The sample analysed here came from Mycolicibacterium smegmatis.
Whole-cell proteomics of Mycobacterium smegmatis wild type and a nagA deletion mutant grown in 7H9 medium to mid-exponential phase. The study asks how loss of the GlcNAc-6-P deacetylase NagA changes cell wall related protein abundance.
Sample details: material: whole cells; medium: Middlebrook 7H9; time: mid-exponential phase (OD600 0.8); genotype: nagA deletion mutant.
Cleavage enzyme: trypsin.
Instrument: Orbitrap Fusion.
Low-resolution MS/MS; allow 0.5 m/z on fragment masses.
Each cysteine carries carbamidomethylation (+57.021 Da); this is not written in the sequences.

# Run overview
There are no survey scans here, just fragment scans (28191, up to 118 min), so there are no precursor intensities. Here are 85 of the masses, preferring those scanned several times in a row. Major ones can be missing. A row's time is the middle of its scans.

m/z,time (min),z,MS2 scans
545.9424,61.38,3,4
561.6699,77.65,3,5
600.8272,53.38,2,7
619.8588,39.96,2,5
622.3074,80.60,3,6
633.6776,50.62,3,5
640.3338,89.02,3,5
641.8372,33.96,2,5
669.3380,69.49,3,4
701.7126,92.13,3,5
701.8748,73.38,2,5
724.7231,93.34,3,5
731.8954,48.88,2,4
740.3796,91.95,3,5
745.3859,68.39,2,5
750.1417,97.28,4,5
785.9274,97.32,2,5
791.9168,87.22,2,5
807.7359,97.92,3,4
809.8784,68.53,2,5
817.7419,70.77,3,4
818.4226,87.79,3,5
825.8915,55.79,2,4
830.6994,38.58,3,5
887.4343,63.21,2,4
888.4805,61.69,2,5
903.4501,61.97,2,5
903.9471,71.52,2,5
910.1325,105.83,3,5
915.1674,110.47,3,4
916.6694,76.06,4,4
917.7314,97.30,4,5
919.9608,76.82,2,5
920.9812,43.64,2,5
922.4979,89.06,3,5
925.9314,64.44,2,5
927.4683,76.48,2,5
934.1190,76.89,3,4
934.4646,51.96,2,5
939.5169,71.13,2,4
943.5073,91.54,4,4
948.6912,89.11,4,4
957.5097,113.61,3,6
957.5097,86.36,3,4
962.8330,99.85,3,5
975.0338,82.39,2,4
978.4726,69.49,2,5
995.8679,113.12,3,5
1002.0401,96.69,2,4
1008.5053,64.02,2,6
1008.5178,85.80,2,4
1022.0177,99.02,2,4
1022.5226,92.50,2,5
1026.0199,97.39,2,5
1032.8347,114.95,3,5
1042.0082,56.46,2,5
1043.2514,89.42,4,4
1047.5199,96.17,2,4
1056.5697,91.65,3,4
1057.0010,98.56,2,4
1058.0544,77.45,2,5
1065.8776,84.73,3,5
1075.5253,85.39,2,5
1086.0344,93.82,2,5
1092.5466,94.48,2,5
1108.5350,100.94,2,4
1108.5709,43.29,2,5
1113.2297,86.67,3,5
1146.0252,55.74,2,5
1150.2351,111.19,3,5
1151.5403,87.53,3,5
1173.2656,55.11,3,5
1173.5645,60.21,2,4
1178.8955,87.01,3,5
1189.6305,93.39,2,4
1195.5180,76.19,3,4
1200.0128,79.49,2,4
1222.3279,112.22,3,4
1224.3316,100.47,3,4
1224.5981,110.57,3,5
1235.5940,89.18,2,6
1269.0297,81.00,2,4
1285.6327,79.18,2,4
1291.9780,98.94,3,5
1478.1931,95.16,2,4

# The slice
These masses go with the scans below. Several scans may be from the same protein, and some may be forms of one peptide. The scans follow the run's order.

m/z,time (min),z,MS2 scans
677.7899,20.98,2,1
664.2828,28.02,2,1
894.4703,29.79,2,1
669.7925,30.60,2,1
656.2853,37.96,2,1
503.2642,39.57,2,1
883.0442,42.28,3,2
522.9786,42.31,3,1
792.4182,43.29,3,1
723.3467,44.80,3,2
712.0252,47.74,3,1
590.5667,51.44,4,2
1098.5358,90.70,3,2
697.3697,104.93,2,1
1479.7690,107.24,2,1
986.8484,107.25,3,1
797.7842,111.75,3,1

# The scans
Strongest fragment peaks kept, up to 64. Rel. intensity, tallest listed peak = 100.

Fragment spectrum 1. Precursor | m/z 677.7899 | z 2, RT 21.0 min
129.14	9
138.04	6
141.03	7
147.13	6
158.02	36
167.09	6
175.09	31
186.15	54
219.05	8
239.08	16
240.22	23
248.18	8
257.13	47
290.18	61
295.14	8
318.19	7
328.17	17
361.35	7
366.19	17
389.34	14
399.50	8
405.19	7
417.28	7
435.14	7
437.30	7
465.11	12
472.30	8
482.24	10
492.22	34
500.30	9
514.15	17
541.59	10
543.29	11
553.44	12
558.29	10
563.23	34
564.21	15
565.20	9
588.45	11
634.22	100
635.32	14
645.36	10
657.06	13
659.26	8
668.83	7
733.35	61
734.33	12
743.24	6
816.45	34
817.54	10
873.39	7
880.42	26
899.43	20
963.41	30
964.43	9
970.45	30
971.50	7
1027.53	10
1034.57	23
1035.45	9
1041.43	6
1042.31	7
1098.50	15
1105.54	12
Explained peaks: 175.09 [y1 +R] | 290.18 [y2 +D] | 405.19 [y3 +D] | 492.22 [y4 +S] | 563.23 [y5 +A] | 634.22 [y6 +A] | 733.35 [y7 +V] | 880.42 [y8 +M[Oxidation]] | 1027.53 [y9 +M[Oxidation]] | 514.15 [y9^2] | 1098.50 [y10 +A] | 186.15 [b2 +NA] | 257.13 [b3 +A] | 328.17 [b4 +A] | 239.08 [b3-H2O] | 240.22 [b3-NH3] | 158.02 [a2] | 668.83 [precursor-H2O^2] | 564.21 [y5 M+1] | 635.32 [y6 M+1] | 734.33 [y7 M+1]
Peptide: NAAAM[Oxidation]M[Oxidation]VAASDDR - 0.99
From: Glycolate oxidase FAD-linked subunit (MSMEI_4909, I7FRG0)

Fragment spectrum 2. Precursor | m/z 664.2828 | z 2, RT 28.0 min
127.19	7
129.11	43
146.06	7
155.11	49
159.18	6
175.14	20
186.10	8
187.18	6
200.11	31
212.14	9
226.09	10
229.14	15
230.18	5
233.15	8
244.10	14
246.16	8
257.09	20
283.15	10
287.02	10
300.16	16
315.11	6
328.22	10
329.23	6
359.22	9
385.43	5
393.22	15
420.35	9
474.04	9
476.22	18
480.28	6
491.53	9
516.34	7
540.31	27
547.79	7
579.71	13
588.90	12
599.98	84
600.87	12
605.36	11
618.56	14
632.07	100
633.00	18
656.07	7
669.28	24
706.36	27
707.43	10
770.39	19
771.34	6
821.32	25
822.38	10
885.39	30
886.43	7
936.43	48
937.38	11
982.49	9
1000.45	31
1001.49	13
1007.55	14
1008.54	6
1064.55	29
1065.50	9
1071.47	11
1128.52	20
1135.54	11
Explained peaks: 175.14 [y1 +R] | 246.16 [y2 +A] | 393.22 [y3 +M[Oxidation]] | 540.31 [y4 +F] | 669.28 [y5 +E] | 770.39 [y6 +T] | 885.39 [y7 +D] | 1000.45 [y8 +D] | 1071.47 [y9 +A] | 1128.52 [y10 +G] | 599.98 [y11^2 +A] | 129.11 [b2 +GA] | 200.11 [b3 +A] | 257.09 [b4 +G] | 328.22 [b5 +A] | 1135.54 [b12-H2O] | 300.16 [a5] | 229.14 [a4 or y2-NH3] | 886.43 [y7 M+1] | 1001.49 [y8 M+1]
Peptide: GAAGADDTEFM[Oxidation]AR - 0.99
From: Glycolate oxidase FAD-linked subunit (MSMEI_4909, I7FRG0)

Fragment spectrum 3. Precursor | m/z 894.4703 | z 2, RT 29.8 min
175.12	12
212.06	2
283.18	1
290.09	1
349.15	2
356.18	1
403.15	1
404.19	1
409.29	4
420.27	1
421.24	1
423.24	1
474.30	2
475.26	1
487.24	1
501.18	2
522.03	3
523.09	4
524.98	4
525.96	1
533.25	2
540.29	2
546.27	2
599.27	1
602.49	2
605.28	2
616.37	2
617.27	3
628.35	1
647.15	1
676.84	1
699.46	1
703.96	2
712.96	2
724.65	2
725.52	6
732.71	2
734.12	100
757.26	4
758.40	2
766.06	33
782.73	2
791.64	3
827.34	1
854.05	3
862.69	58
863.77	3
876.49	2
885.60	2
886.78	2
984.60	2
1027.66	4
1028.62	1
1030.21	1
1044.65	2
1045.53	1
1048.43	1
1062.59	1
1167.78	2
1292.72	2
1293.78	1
Explained peaks: 175.12 [y1 +R] | 409.29 [y3 +PH] | 766.06 [y14^2] | 1027.66 [y9-NH3] | 1028.62 [y9-NH3 M+1]
Peptide: AADPNAGM[Oxidation]PLAVVRPHR - 0.90
From: Glycolate oxidase FAD-linked subunit (MSMEI_4909, I7FRG0)

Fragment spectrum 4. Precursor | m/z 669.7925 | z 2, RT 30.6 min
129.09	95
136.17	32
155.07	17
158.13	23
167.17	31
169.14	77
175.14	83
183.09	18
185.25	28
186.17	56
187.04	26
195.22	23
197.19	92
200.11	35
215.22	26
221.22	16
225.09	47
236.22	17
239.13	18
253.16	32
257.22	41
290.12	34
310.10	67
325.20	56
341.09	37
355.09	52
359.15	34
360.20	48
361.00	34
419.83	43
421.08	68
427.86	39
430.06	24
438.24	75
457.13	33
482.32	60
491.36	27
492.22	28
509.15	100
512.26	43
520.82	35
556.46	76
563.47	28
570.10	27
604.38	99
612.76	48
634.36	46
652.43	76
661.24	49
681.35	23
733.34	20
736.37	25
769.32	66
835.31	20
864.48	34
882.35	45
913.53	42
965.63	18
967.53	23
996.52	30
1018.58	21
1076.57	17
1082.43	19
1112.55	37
Relative to scan 1, the neutral mass is about 15.99 Da lighter. Recurring here: scan 1's b2, b3, y1, y2, y4, y5, y6 and y7. Moved by the same mass: scan 1's y8 to 864.48, y10 to 1082.43.
Explained peaks: 175.14 [y1 +R] | 290.12 [y2 +D] | 492.22 [y4 +SD] | 563.47 [y5 +A] | 634.36 [y6 +A] | 733.34 [y7 +V] | 864.48 [y8 +M] | 1082.43 [y10 +AM[Oxidation]] | 612.76 [y12^2 +AA] | 186.17 [b2 +NA] | 257.22 [b3 +A] | 169.14 [b2-NH3] | 239.13 [b3-H2O] | 158.13 [a2 or y1-NH3] | 661.24 [precursor-H2O^2]
Peptide: NAAAM[Oxidation]MVAASDDR - 0.85; NAAAMM[Oxidation]VAASDDR - 0.10
From: Glycolate oxidase FAD-linked subunit (MSMEI_4909, I7FRG0)

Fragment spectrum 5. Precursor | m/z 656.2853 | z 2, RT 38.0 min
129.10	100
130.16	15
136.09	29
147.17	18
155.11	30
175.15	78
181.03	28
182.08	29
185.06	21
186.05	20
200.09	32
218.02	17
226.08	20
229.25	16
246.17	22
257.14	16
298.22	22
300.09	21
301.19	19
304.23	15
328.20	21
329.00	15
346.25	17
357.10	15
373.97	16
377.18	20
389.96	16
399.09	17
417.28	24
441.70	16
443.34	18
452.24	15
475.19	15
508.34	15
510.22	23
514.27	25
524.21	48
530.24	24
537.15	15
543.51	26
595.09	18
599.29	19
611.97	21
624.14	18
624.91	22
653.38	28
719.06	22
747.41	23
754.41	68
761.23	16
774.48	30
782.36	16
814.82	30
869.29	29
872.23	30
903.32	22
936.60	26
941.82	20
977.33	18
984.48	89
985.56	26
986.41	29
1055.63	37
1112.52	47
Relative to scan 2, the neutral mass is about 15.99 Da lighter. Shared peaks include scan 2's b2, b3, b4, b5, y1 and y2. Moved by the same mass: scan 2's y3 to 377.18, y4 to 524.21, y5 to 653.38, y6 to 754.41, y7 to 869.29.
Explained peaks: 175.15 [y1 +R] | 246.17 [y2 +A] | 377.18 [y3 +M] | 524.21 [y4 +F] | 653.38 [y5 +E] | 754.41 [y6 +T] | 869.29 [y7 +D] | 984.48 [y8 +D] | 1055.63 [y9 +A] | 1112.52 [y10 +G] | 129.10 [b2 +GA] | 200.09 [b3 +A] | 257.14 [b4 +G] | 328.20 [b5 +A] | 443.34 [b6 +D] | 182.08 [b3-H2O] | 530.24 [a7] | 229.25 [a4 or y2-NH3] | 985.56 [y8 M+1]
Peptide: GAAGADDTEFMAR - 0.99
From: Glycolate oxidase FAD-linked subunit (MSMEI_4909, I7FRG0)

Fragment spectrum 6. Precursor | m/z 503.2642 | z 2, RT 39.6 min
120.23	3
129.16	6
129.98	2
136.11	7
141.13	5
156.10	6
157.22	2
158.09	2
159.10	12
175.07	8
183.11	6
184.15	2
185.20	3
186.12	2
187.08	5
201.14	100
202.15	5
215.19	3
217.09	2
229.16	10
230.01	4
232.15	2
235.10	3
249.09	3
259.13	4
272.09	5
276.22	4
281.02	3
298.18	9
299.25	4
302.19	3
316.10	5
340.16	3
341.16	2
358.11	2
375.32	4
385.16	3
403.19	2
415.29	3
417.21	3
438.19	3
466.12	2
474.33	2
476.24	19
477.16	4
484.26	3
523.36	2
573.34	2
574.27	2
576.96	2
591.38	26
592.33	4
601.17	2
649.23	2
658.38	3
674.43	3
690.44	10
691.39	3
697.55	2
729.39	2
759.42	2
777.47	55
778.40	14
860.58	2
Explained peaks: 175.07 [y1 +R] | 276.22 [y2 +T] | 375.32 [y3 +V] | 476.24 [y4 +T] | 591.38 [y5 +D] | 690.44 [y6 +V] | 777.47 [y7 +S] | 229.16 [b2 +DI] | 316.10 [b3 +S] | 415.29 [b4 +V] | 259.13 [y2-NH3] | 298.18 [b3-H2O] | 201.14 [a2] | 477.16 [y4 M+1] | 592.33 [y5 M+1] | 691.39 [y6 M+1] | 778.40 [y7 M+1]
Peptide: DISVDTVTR - 0.99
From: Glycolate oxidase FAD-linked subunit (MSMEI_4909, I7FRG0)

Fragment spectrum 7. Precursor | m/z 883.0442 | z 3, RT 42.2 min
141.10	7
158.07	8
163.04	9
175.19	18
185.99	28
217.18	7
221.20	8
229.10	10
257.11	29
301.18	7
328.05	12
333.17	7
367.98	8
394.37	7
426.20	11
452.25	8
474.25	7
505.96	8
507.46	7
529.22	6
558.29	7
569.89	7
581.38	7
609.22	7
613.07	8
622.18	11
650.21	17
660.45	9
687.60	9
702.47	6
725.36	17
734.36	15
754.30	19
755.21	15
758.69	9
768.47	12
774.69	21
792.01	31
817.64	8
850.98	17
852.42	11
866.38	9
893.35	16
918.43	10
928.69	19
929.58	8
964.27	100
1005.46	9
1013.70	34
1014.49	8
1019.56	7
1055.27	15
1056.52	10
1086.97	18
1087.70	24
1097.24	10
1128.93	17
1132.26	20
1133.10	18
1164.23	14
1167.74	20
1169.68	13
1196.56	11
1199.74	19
Against scan 1, the neutral mass is about 1292.55 Da heavier. The peaks in common include scan 1's b2, b3, b4 and y1.
Explained peaks: 175.19 [y1 +R] | 754.30 [y6] | 1055.27 [y9 +ADD] | 734.36 [y14^2] | 792.01 [y15^2 +D] | 893.35 [y17^2 +SD] | 928.69 [y18^2 +A] | 964.27 [y19^2 +A] | 1013.70 [y20^2 +V] | 1086.97 [y21^2 +M[Oxidation]] | 185.99 [b2 +NA] | 257.11 [b3 +A] | 328.05 [b4 +A] | 622.18 [b6 +M[Oxidation]M[Oxidation]] | 768.47 [b16^2] | 158.07 [a2 or y1-NH3] | 229.10 [a3 or y2-NH3] | 725.36 [y14-H2O^2 or y21^3]
Peptide: NAAAM[Oxidation]M[Oxidation]VAASDDRGAAGADDTEFMAR - 0.99
From: Glycolate oxidase FAD-linked subunit (MSMEI_4909, I7FRG0)

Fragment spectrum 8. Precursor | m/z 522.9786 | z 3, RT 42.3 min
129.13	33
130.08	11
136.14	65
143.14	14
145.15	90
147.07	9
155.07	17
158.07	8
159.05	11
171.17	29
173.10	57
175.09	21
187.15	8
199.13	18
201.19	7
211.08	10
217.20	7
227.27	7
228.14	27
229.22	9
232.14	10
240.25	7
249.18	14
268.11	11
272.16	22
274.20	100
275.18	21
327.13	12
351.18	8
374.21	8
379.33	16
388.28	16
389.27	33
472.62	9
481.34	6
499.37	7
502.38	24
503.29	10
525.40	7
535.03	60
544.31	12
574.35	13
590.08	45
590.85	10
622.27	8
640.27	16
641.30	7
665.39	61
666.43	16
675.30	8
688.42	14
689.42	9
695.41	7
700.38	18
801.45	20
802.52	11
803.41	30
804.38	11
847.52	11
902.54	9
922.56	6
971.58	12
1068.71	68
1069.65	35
Explained peaks: 147.07 [y1 +K] | 275.18 [y2 +K] | 374.21 [y3 +V] | 503.29 [y4 +E] | 574.35 [y5 +A] | 688.42 [y6 +N] | 801.45 [y7 +L] | 268.11 [y7^3] | 971.58 [y9 +GL] | 1068.71 [y10 +P] | 535.03 [y10^2] | 173.10 [b2 +TA] | 272.16 [b3 +V] | 499.37 [b5 +VQ] | 327.13 [b7^2 +PG] | 129.13 [y1-H2O] | 155.07 [b2-H2O] | 481.34 [b5-H2O] | 145.15 [a2] | 802.52 [y7 M+1] | 1069.65 [y10 M+1]
Peptide: TAVVQPGLLNAEVKK - 0.99
From: Glycolate oxidase FAD-linked subunit (MSMEI_4909, I7FRG0)

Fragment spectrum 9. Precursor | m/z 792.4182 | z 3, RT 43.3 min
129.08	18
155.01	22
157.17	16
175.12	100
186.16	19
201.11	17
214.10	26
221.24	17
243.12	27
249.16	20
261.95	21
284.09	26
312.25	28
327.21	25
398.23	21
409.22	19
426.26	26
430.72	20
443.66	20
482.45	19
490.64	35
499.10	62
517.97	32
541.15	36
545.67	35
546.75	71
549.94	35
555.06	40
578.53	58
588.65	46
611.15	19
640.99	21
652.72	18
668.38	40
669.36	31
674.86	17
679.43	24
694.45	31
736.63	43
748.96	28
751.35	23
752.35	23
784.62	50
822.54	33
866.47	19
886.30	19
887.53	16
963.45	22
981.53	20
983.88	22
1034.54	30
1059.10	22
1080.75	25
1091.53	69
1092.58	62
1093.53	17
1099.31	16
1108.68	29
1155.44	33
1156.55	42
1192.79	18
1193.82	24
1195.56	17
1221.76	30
Explained peaks: 175.12 [y1 +R] | 312.25 [y2 +H] | 426.26 [y3 +N] | 668.38 [y5 +EL] | 886.30 [y7 +AM[Oxidation]] | 549.94 [y9^2 +PD] | 1155.44 [y10 +G] | 578.53 [y10^2] | 398.23 [b3 +LKR] | 490.64 [b8^2] | 611.15 [b10^2 +QI] | 409.22 [y3-NH3] | 736.63 [b13-H2O^2] | 214.10 [a2 or y3^2]
Peptide: LKRPWLANQIGPDAM[Oxidation]ELNHR - 0.90
From: Glycolate oxidase FAD-linked subunit (MSMEI_4909, I7FRG0)

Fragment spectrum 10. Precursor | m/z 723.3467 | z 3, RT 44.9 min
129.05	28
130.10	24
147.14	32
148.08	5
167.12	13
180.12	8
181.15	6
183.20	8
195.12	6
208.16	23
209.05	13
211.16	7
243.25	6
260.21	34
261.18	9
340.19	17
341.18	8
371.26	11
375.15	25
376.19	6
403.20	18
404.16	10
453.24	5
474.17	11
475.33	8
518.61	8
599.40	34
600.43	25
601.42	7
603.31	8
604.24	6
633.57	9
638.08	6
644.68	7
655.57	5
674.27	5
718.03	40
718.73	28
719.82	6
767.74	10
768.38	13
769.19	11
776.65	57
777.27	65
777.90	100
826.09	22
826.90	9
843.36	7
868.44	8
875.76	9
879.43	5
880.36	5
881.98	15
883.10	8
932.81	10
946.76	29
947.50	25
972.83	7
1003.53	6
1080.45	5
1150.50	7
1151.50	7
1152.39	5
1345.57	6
Explained peaks: none
Peptide: unknown

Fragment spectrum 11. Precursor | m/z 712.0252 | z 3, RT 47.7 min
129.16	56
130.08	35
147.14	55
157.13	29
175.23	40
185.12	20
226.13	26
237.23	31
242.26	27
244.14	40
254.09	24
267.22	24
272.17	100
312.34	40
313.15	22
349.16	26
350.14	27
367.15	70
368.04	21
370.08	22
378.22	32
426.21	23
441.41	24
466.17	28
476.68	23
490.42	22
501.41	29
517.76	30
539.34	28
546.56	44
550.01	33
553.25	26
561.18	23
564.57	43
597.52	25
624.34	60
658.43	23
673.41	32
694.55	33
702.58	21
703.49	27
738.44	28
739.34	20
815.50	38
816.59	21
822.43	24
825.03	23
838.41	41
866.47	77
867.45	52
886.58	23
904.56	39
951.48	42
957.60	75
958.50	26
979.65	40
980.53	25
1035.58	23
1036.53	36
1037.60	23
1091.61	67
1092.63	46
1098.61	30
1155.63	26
Against scan 9, the neutral mass is about 241.18 Da lighter. Recurring here: scan 9's y1, y2, y3, y7, y9^2 and y10. Shifted by that mass, divided by the ion's charge: that scan's b8^2 to 370.08 (b6^2 here), b10^2 to 490.42 (b8^2 here).
Explained peaks: 175.23 [y1 +R] | 312.34 [y2 +H] | 426.21 [y3 +N] | 539.34 [y4 +L] | 815.50 [y6 +M[Oxidation]E] | 886.58 [y7 +A] | 501.41 [y8^2 +D] | 1098.61 [y9 +P] | 550.01 [y9^2] | 367.15 [y9^3] | 1155.63 [y10 +G] | 254.09 [b2 +RP] | 553.25 [b4 +WL] | 624.34 [b5 +A] | 738.44 [b6 +N] | 370.08 [b6^2] | 866.47 [b7 +Q] | 979.65 [b8 +I] | 490.42 [b8^2] | 1036.53 [b9 +G] | 129.16 [a1] | 226.13 [a2] | 816.59 [y6 M+1] | 867.45 [b7 M+1] | 1037.60 [b9 M+1]
Peptide: RPWLANQIGPDAM[Oxidation]ELNHR - 0.98
From: Glycolate oxidase FAD-linked subunit (MSMEI_4909, I7FRG0)

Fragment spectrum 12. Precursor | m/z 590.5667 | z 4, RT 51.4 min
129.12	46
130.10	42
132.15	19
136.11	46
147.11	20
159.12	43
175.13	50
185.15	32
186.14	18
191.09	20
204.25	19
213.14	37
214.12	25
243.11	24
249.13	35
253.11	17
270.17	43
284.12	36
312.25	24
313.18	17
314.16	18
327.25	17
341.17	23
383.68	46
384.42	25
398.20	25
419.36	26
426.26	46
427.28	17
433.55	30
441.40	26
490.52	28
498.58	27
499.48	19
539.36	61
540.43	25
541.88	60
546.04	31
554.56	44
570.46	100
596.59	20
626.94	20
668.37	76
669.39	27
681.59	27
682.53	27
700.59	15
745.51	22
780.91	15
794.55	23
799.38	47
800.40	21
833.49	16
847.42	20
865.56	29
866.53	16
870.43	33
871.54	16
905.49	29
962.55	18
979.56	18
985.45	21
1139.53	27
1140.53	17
Against scan 9, this peptide measures about 16.00 Da lighter. The peaks in common include scan 9's b8^2, y1, y2, y3 and y5. Moved by the same mass, divided by the ion's charge: that scan's y7 to 870.43, y9^2 to 541.88, y10 to 1139.53, y10^2 to 570.46.
Explained peaks: 175.13 [y1 +R] | 312.25 [y2 +H] | 426.26 [y3 +N] | 539.36 [y4 +L] | 270.17 [y4^2] | 668.37 [y5 +E] | 799.38 [y6 +M] | 870.43 [y7 +A] | 985.45 [y8 +D] | 541.88 [y9^2 +P] | 1139.53 [y10 +G] | 570.46 [y10^2] | 626.94 [y11^2 +I] | 341.17 [b5^2] | 794.55 [b6 +L] | 865.56 [b7 +A] | 433.55 [b7^2] | 979.56 [b8 +N] | 490.52 [b8^2] | 554.56 [b9^2 +Q] | 745.51 [b13^2] | 780.91 [b14^2 +A] | 962.55 [b8-NH3] | 398.20 [b3 or b6^2] | 159.12 [imm(W)] | 427.28 [y3 M+1] | 540.43 [y4 M+1] | 669.39 [y5 M+1] | 800.40 [y6 M+1] | 866.53 [b7 M+1] | 871.54 [y7 M+1] | 1140.53 [y10 M+1]
Peptide: LKRPWLANQIGPDAMELNHR - 0.99
From: Glycolate oxidase FAD-linked subunit (MSMEI_4909, I7FRG0)

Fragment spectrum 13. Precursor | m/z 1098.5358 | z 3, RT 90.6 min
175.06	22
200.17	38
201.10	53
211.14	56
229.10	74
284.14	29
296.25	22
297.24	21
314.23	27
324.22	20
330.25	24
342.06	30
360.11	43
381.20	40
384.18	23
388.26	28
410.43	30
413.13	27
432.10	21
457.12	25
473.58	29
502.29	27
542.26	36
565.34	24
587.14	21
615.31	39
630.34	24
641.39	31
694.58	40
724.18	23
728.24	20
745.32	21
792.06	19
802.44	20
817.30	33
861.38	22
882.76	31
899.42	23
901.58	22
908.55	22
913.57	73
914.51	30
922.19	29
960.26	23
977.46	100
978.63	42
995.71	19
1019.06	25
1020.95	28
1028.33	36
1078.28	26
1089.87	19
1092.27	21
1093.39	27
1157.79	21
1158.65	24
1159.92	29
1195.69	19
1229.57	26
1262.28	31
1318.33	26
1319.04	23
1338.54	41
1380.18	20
Explained peaks: 175.06 [y1 +R] | 565.34 [y5] | 694.58 [y6 +E] | 977.46 [y9 +PAD] | 1092.27 [y10 +D] | 1338.54 [y12 +VF] | 1157.79 [y22^2] | 1318.33 [y25^2 +IAH] | 229.10 [b2 +EV] | 360.11 [b3 +M] | 817.30 [b16^2] | 922.19 [b18^2 +PL] | 615.31 [b18^3] | 1028.33 [b20^2 +IV] | 211.14 [b2-H2O] | 342.06 [b3-H2O] | 542.26 [b5-H2O] | 1019.06 [b20-H2O^2] | 201.10 [a2] | 1195.69 [a12] | 330.25 [y3-NH3 or b6^2] | 1093.39 [y20^2 or b21-NH3^2]
Peptide: EVMISVIAHAGDGNTHPLIVFDPADEAM[Oxidation]TAR - 0.99
From: Glycolate oxidase FAD-linked subunit (MSMEI_4909, I7FRG0)

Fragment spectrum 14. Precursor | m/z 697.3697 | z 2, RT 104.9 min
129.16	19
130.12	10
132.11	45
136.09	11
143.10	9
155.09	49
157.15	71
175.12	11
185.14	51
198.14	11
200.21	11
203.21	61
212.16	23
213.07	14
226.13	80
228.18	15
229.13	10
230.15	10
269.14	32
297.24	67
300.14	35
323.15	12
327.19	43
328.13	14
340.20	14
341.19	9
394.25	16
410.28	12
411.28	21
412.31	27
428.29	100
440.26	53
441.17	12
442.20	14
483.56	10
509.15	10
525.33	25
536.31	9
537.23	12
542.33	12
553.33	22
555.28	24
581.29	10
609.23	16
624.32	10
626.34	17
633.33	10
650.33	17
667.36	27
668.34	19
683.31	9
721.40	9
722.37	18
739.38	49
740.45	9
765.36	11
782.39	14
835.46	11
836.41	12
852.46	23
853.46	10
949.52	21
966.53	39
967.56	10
Explained peaks: 132.11 [y1 +I] | 203.21 [y2 +A] | 428.29 [y5 +PGA] | 542.33 [y6 +N] | 185.14 [b2 +AL] | 300.14 [b3 +D] | 626.34 [b6 +PDN] | 739.38 [b7 +I] | 852.46 [b8 +L] | 966.53 [b9 +N] | 410.28 [y5-H2O] | 525.33 [y6-NH3] | 609.23 [b6-NH3] | 721.40 [b7-H2O] | 722.37 [b7-NH3] | 835.46 [b8-NH3] | 949.52 [b9-NH3] | 157.15 [a2] | 740.45 [b7 M+1] | 853.46 [b8 M+1] | 967.56 [b9 M+1]
Peptide: ALDPDNILNPGAAI - 0.99
From: Glycolate oxidase FAD-linked subunit (MSMEI_4909, I7FRG0)

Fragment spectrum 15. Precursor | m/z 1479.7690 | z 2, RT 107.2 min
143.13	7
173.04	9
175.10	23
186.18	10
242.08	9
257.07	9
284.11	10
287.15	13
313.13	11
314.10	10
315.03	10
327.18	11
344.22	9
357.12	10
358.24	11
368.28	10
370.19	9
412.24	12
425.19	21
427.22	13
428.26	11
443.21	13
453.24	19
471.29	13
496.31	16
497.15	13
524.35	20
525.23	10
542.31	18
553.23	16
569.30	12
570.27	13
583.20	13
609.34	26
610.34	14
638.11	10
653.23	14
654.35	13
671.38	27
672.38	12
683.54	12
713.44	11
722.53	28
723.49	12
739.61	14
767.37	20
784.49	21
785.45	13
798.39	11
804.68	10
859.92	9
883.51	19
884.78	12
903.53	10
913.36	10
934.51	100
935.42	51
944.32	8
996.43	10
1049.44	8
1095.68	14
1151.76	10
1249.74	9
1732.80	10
Explained peaks: 175.10 [y1 +R] | 425.19 [y3 +SY] | 496.31 [y4 +A] | 609.34 [y5 +L] | 722.53 [y6 +I] | 934.51 [y8 +PD] | 1049.44 [y9 +D] | 1249.74 [y11 +VT] | 1732.80 [y16] | 287.15 [b3 +TNA] | 358.24 [b4 +A] | 471.29 [b5 +L] | 542.31 [b6 +A] | 671.38 [b7 +E] | 784.49 [b8 +L] | 883.51 [b9 +V] | 453.24 [b5-H2O] | 524.35 [b6-H2O] | 767.37 [b8-NH3] | 1095.68 [b11-H2O] | 443.21 [a5] | 672.38 [b7 M+1] | 723.49 [y6 M+1] | 785.45 [b8 M+1] | 935.42 [y8 M+1]
Peptide: TNAALAELVTELPEGTVVTDPDILASYR - 0.99
From: Glycolate oxidase FAD-linked subunit (MSMEI_4909, I7FRG0)

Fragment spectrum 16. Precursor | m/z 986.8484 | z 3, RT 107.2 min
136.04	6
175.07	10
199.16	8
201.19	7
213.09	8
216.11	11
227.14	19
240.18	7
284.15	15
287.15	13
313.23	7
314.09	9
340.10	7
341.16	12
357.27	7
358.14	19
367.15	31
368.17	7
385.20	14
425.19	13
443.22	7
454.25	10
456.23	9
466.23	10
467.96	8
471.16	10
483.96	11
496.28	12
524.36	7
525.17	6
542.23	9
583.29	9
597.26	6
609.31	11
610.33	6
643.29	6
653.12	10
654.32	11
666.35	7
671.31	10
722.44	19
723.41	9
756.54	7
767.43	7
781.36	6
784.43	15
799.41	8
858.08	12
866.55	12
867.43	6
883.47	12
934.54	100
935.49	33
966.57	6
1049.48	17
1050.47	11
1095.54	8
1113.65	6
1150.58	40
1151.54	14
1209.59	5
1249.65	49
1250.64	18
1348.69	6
The same neutral mass as scan 15, at another charge and at about the same time. The peaks in common include that scan's y1, y3, y4, y5, y6, y8, y9 and y11.
Explained peaks: 175.07 [y1 +R] | 425.19 [y3 +SY] | 213.09 [y3^2] | 496.28 [y4 +A] | 609.31 [y5 +L] | 722.44 [y6 +I] | 934.54 [y8 +PD] | 467.96 [y8^2] | 1049.48 [y9 +D] | 1150.58 [y10 +T] | 1249.65 [y11 +V] | 1348.69 [y12 +V] | 216.11 [b2 +TN] | 287.15 [b3 +A] | 358.14 [b4 +A] | 471.16 [b5 +L] | 542.23 [b6 +A] | 671.31 [b7 +E] | 784.43 [b8 +L] | 883.47 [b9 +V] | 1113.65 [b11 +TE] | 858.08 [y16-H2O^2] | 199.16 [b2-NH3] | 340.10 [b4-H2O] | 341.16 [b4-NH3] | 454.25 [b5-NH3] | 524.36 [b6-H2O] | 654.32 [b7-NH3] | 767.43 [b8-NH3] | 966.57 [b10-H2O] | 1095.54 [b11-H2O] | 443.22 [a5] | 643.29 [a7] | 136.04 [imm(Y)] | 610.33 [y5 M+1] | 723.41 [y6 M+1] | 935.49 [y8 M+1] | 1050.47 [y9 M+1] | 1151.54 [y10 M+1] | 1250.64 [y11 M+1]
Peptide: TNAALAELVTELPEGTVVTDPDILASYR - 0.99
From: Glycolate oxidase FAD-linked subunit (MSMEI_4909, I7FRG0)

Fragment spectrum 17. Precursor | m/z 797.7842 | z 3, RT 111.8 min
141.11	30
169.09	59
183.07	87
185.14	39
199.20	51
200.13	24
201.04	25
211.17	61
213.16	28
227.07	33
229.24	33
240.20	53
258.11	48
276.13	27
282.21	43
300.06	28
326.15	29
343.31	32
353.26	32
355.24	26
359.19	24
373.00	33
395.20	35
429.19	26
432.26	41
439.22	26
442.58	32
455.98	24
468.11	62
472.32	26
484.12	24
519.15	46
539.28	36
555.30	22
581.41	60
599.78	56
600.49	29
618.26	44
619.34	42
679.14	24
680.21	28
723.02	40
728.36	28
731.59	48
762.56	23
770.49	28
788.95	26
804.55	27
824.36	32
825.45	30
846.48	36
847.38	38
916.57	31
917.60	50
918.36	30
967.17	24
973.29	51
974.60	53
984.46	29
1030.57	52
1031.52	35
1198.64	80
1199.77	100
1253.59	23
Explained peaks: 276.13 [y2 +EK] | 432.26 [y4 +GV] | 519.15 [y5 +S] | 618.26 [y6 +V] | 731.59 [y7 +L] | 846.48 [y8 +D] | 917.60 [y9 +A] | 1030.57 [y10 +L] | 1198.64 [y12 +PA] | 599.78 [y12^2] | 258.11 [b3 +GSL] | 728.36 [b7] | 1031.52 [y10 M+1]
Peptide: GSLLLEDVGVPLPALADLVSGVEK - 0.99
From: Glycolate oxidase FAD-linked subunit (MSMEI_4909, I7FRG0)

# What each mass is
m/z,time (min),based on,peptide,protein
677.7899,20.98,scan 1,NAAAM[Oxidation]M[Oxidation]VAASDDR,Glycolate oxidase FAD-linked subunit (I7FRG0)
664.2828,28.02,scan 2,GAAGADDTEFM[Oxidation]AR,Glycolate oxidase FAD-linked subunit (I7FRG0)
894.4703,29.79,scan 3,AADPNAGM[Oxidation]PLAVVRPHR,Glycolate oxidase FAD-linked subunit (I7FRG0)
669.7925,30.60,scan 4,NAAAM[Oxidation]MVAASDDR (site uncertain),Glycolate oxidase FAD-linked subunit (I7FRG0)
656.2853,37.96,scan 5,GAAGADDTEFMAR,Glycolate oxidase FAD-linked subunit (I7FRG0)
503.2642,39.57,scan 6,DISVDTVTR,Glycolate oxidase FAD-linked subunit (I7FRG0)
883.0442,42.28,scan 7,NAAAM[Oxidation]M[Oxidation]VAASDDRGAAGADDTEFMAR,Glycolate oxidase FAD-linked subunit (I7FRG0)
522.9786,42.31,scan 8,TAVVQPGLLNAEVKK,Glycolate oxidase FAD-linked subunit (I7FRG0)
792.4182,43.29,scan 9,LKRPWLANQIGPDAM[Oxidation]ELNHR,Glycolate oxidase FAD-linked subunit (I7FRG0)
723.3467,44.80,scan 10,unlabelled,-
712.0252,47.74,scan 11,RPWLANQIGPDAM[Oxidation]ELNHR,Glycolate oxidase FAD-linked subunit (I7FRG0)
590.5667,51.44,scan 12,LKRPWLANQIGPDAMELNHR,Glycolate oxidase FAD-linked subunit (I7FRG0)
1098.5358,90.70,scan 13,EVMISVIAHAGDGNTHPLIVFDPADEAM[Oxidation]TAR,Glycolate oxidase FAD-linked subunit (I7FRG0)
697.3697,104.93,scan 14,ALDPDNILNPGAAI,Glycolate oxidase FAD-linked subunit (I7FRG0)
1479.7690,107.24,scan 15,TNAALAELVTELPEGTVVTDPDILASYR,Glycolate oxidase FAD-linked subunit (I7FRG0)
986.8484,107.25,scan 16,TNAALAELVTELPEGTVVTDPDILASYR,Glycolate oxidase FAD-linked subunit (I7FRG0)
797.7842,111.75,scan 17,GSLLLEDVGVPLPALADLVSGVEK,Glycolate oxidase FAD-linked subunit (I7FRG0)

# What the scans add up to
- Scans 1, 2, 3, 4, 5, 6, 7, 8, 9, 11, 12, 13, 14, 15, 16 and 17: 12 peptides of Glycolate oxidase FAD-linked subunit (MSMEI_4909, I7FRG0). These scans cover residues 2-29, 33-49, 96-119, 270-295, 332-355, 361-391, 419-438 and 442-455 of its 455 residues.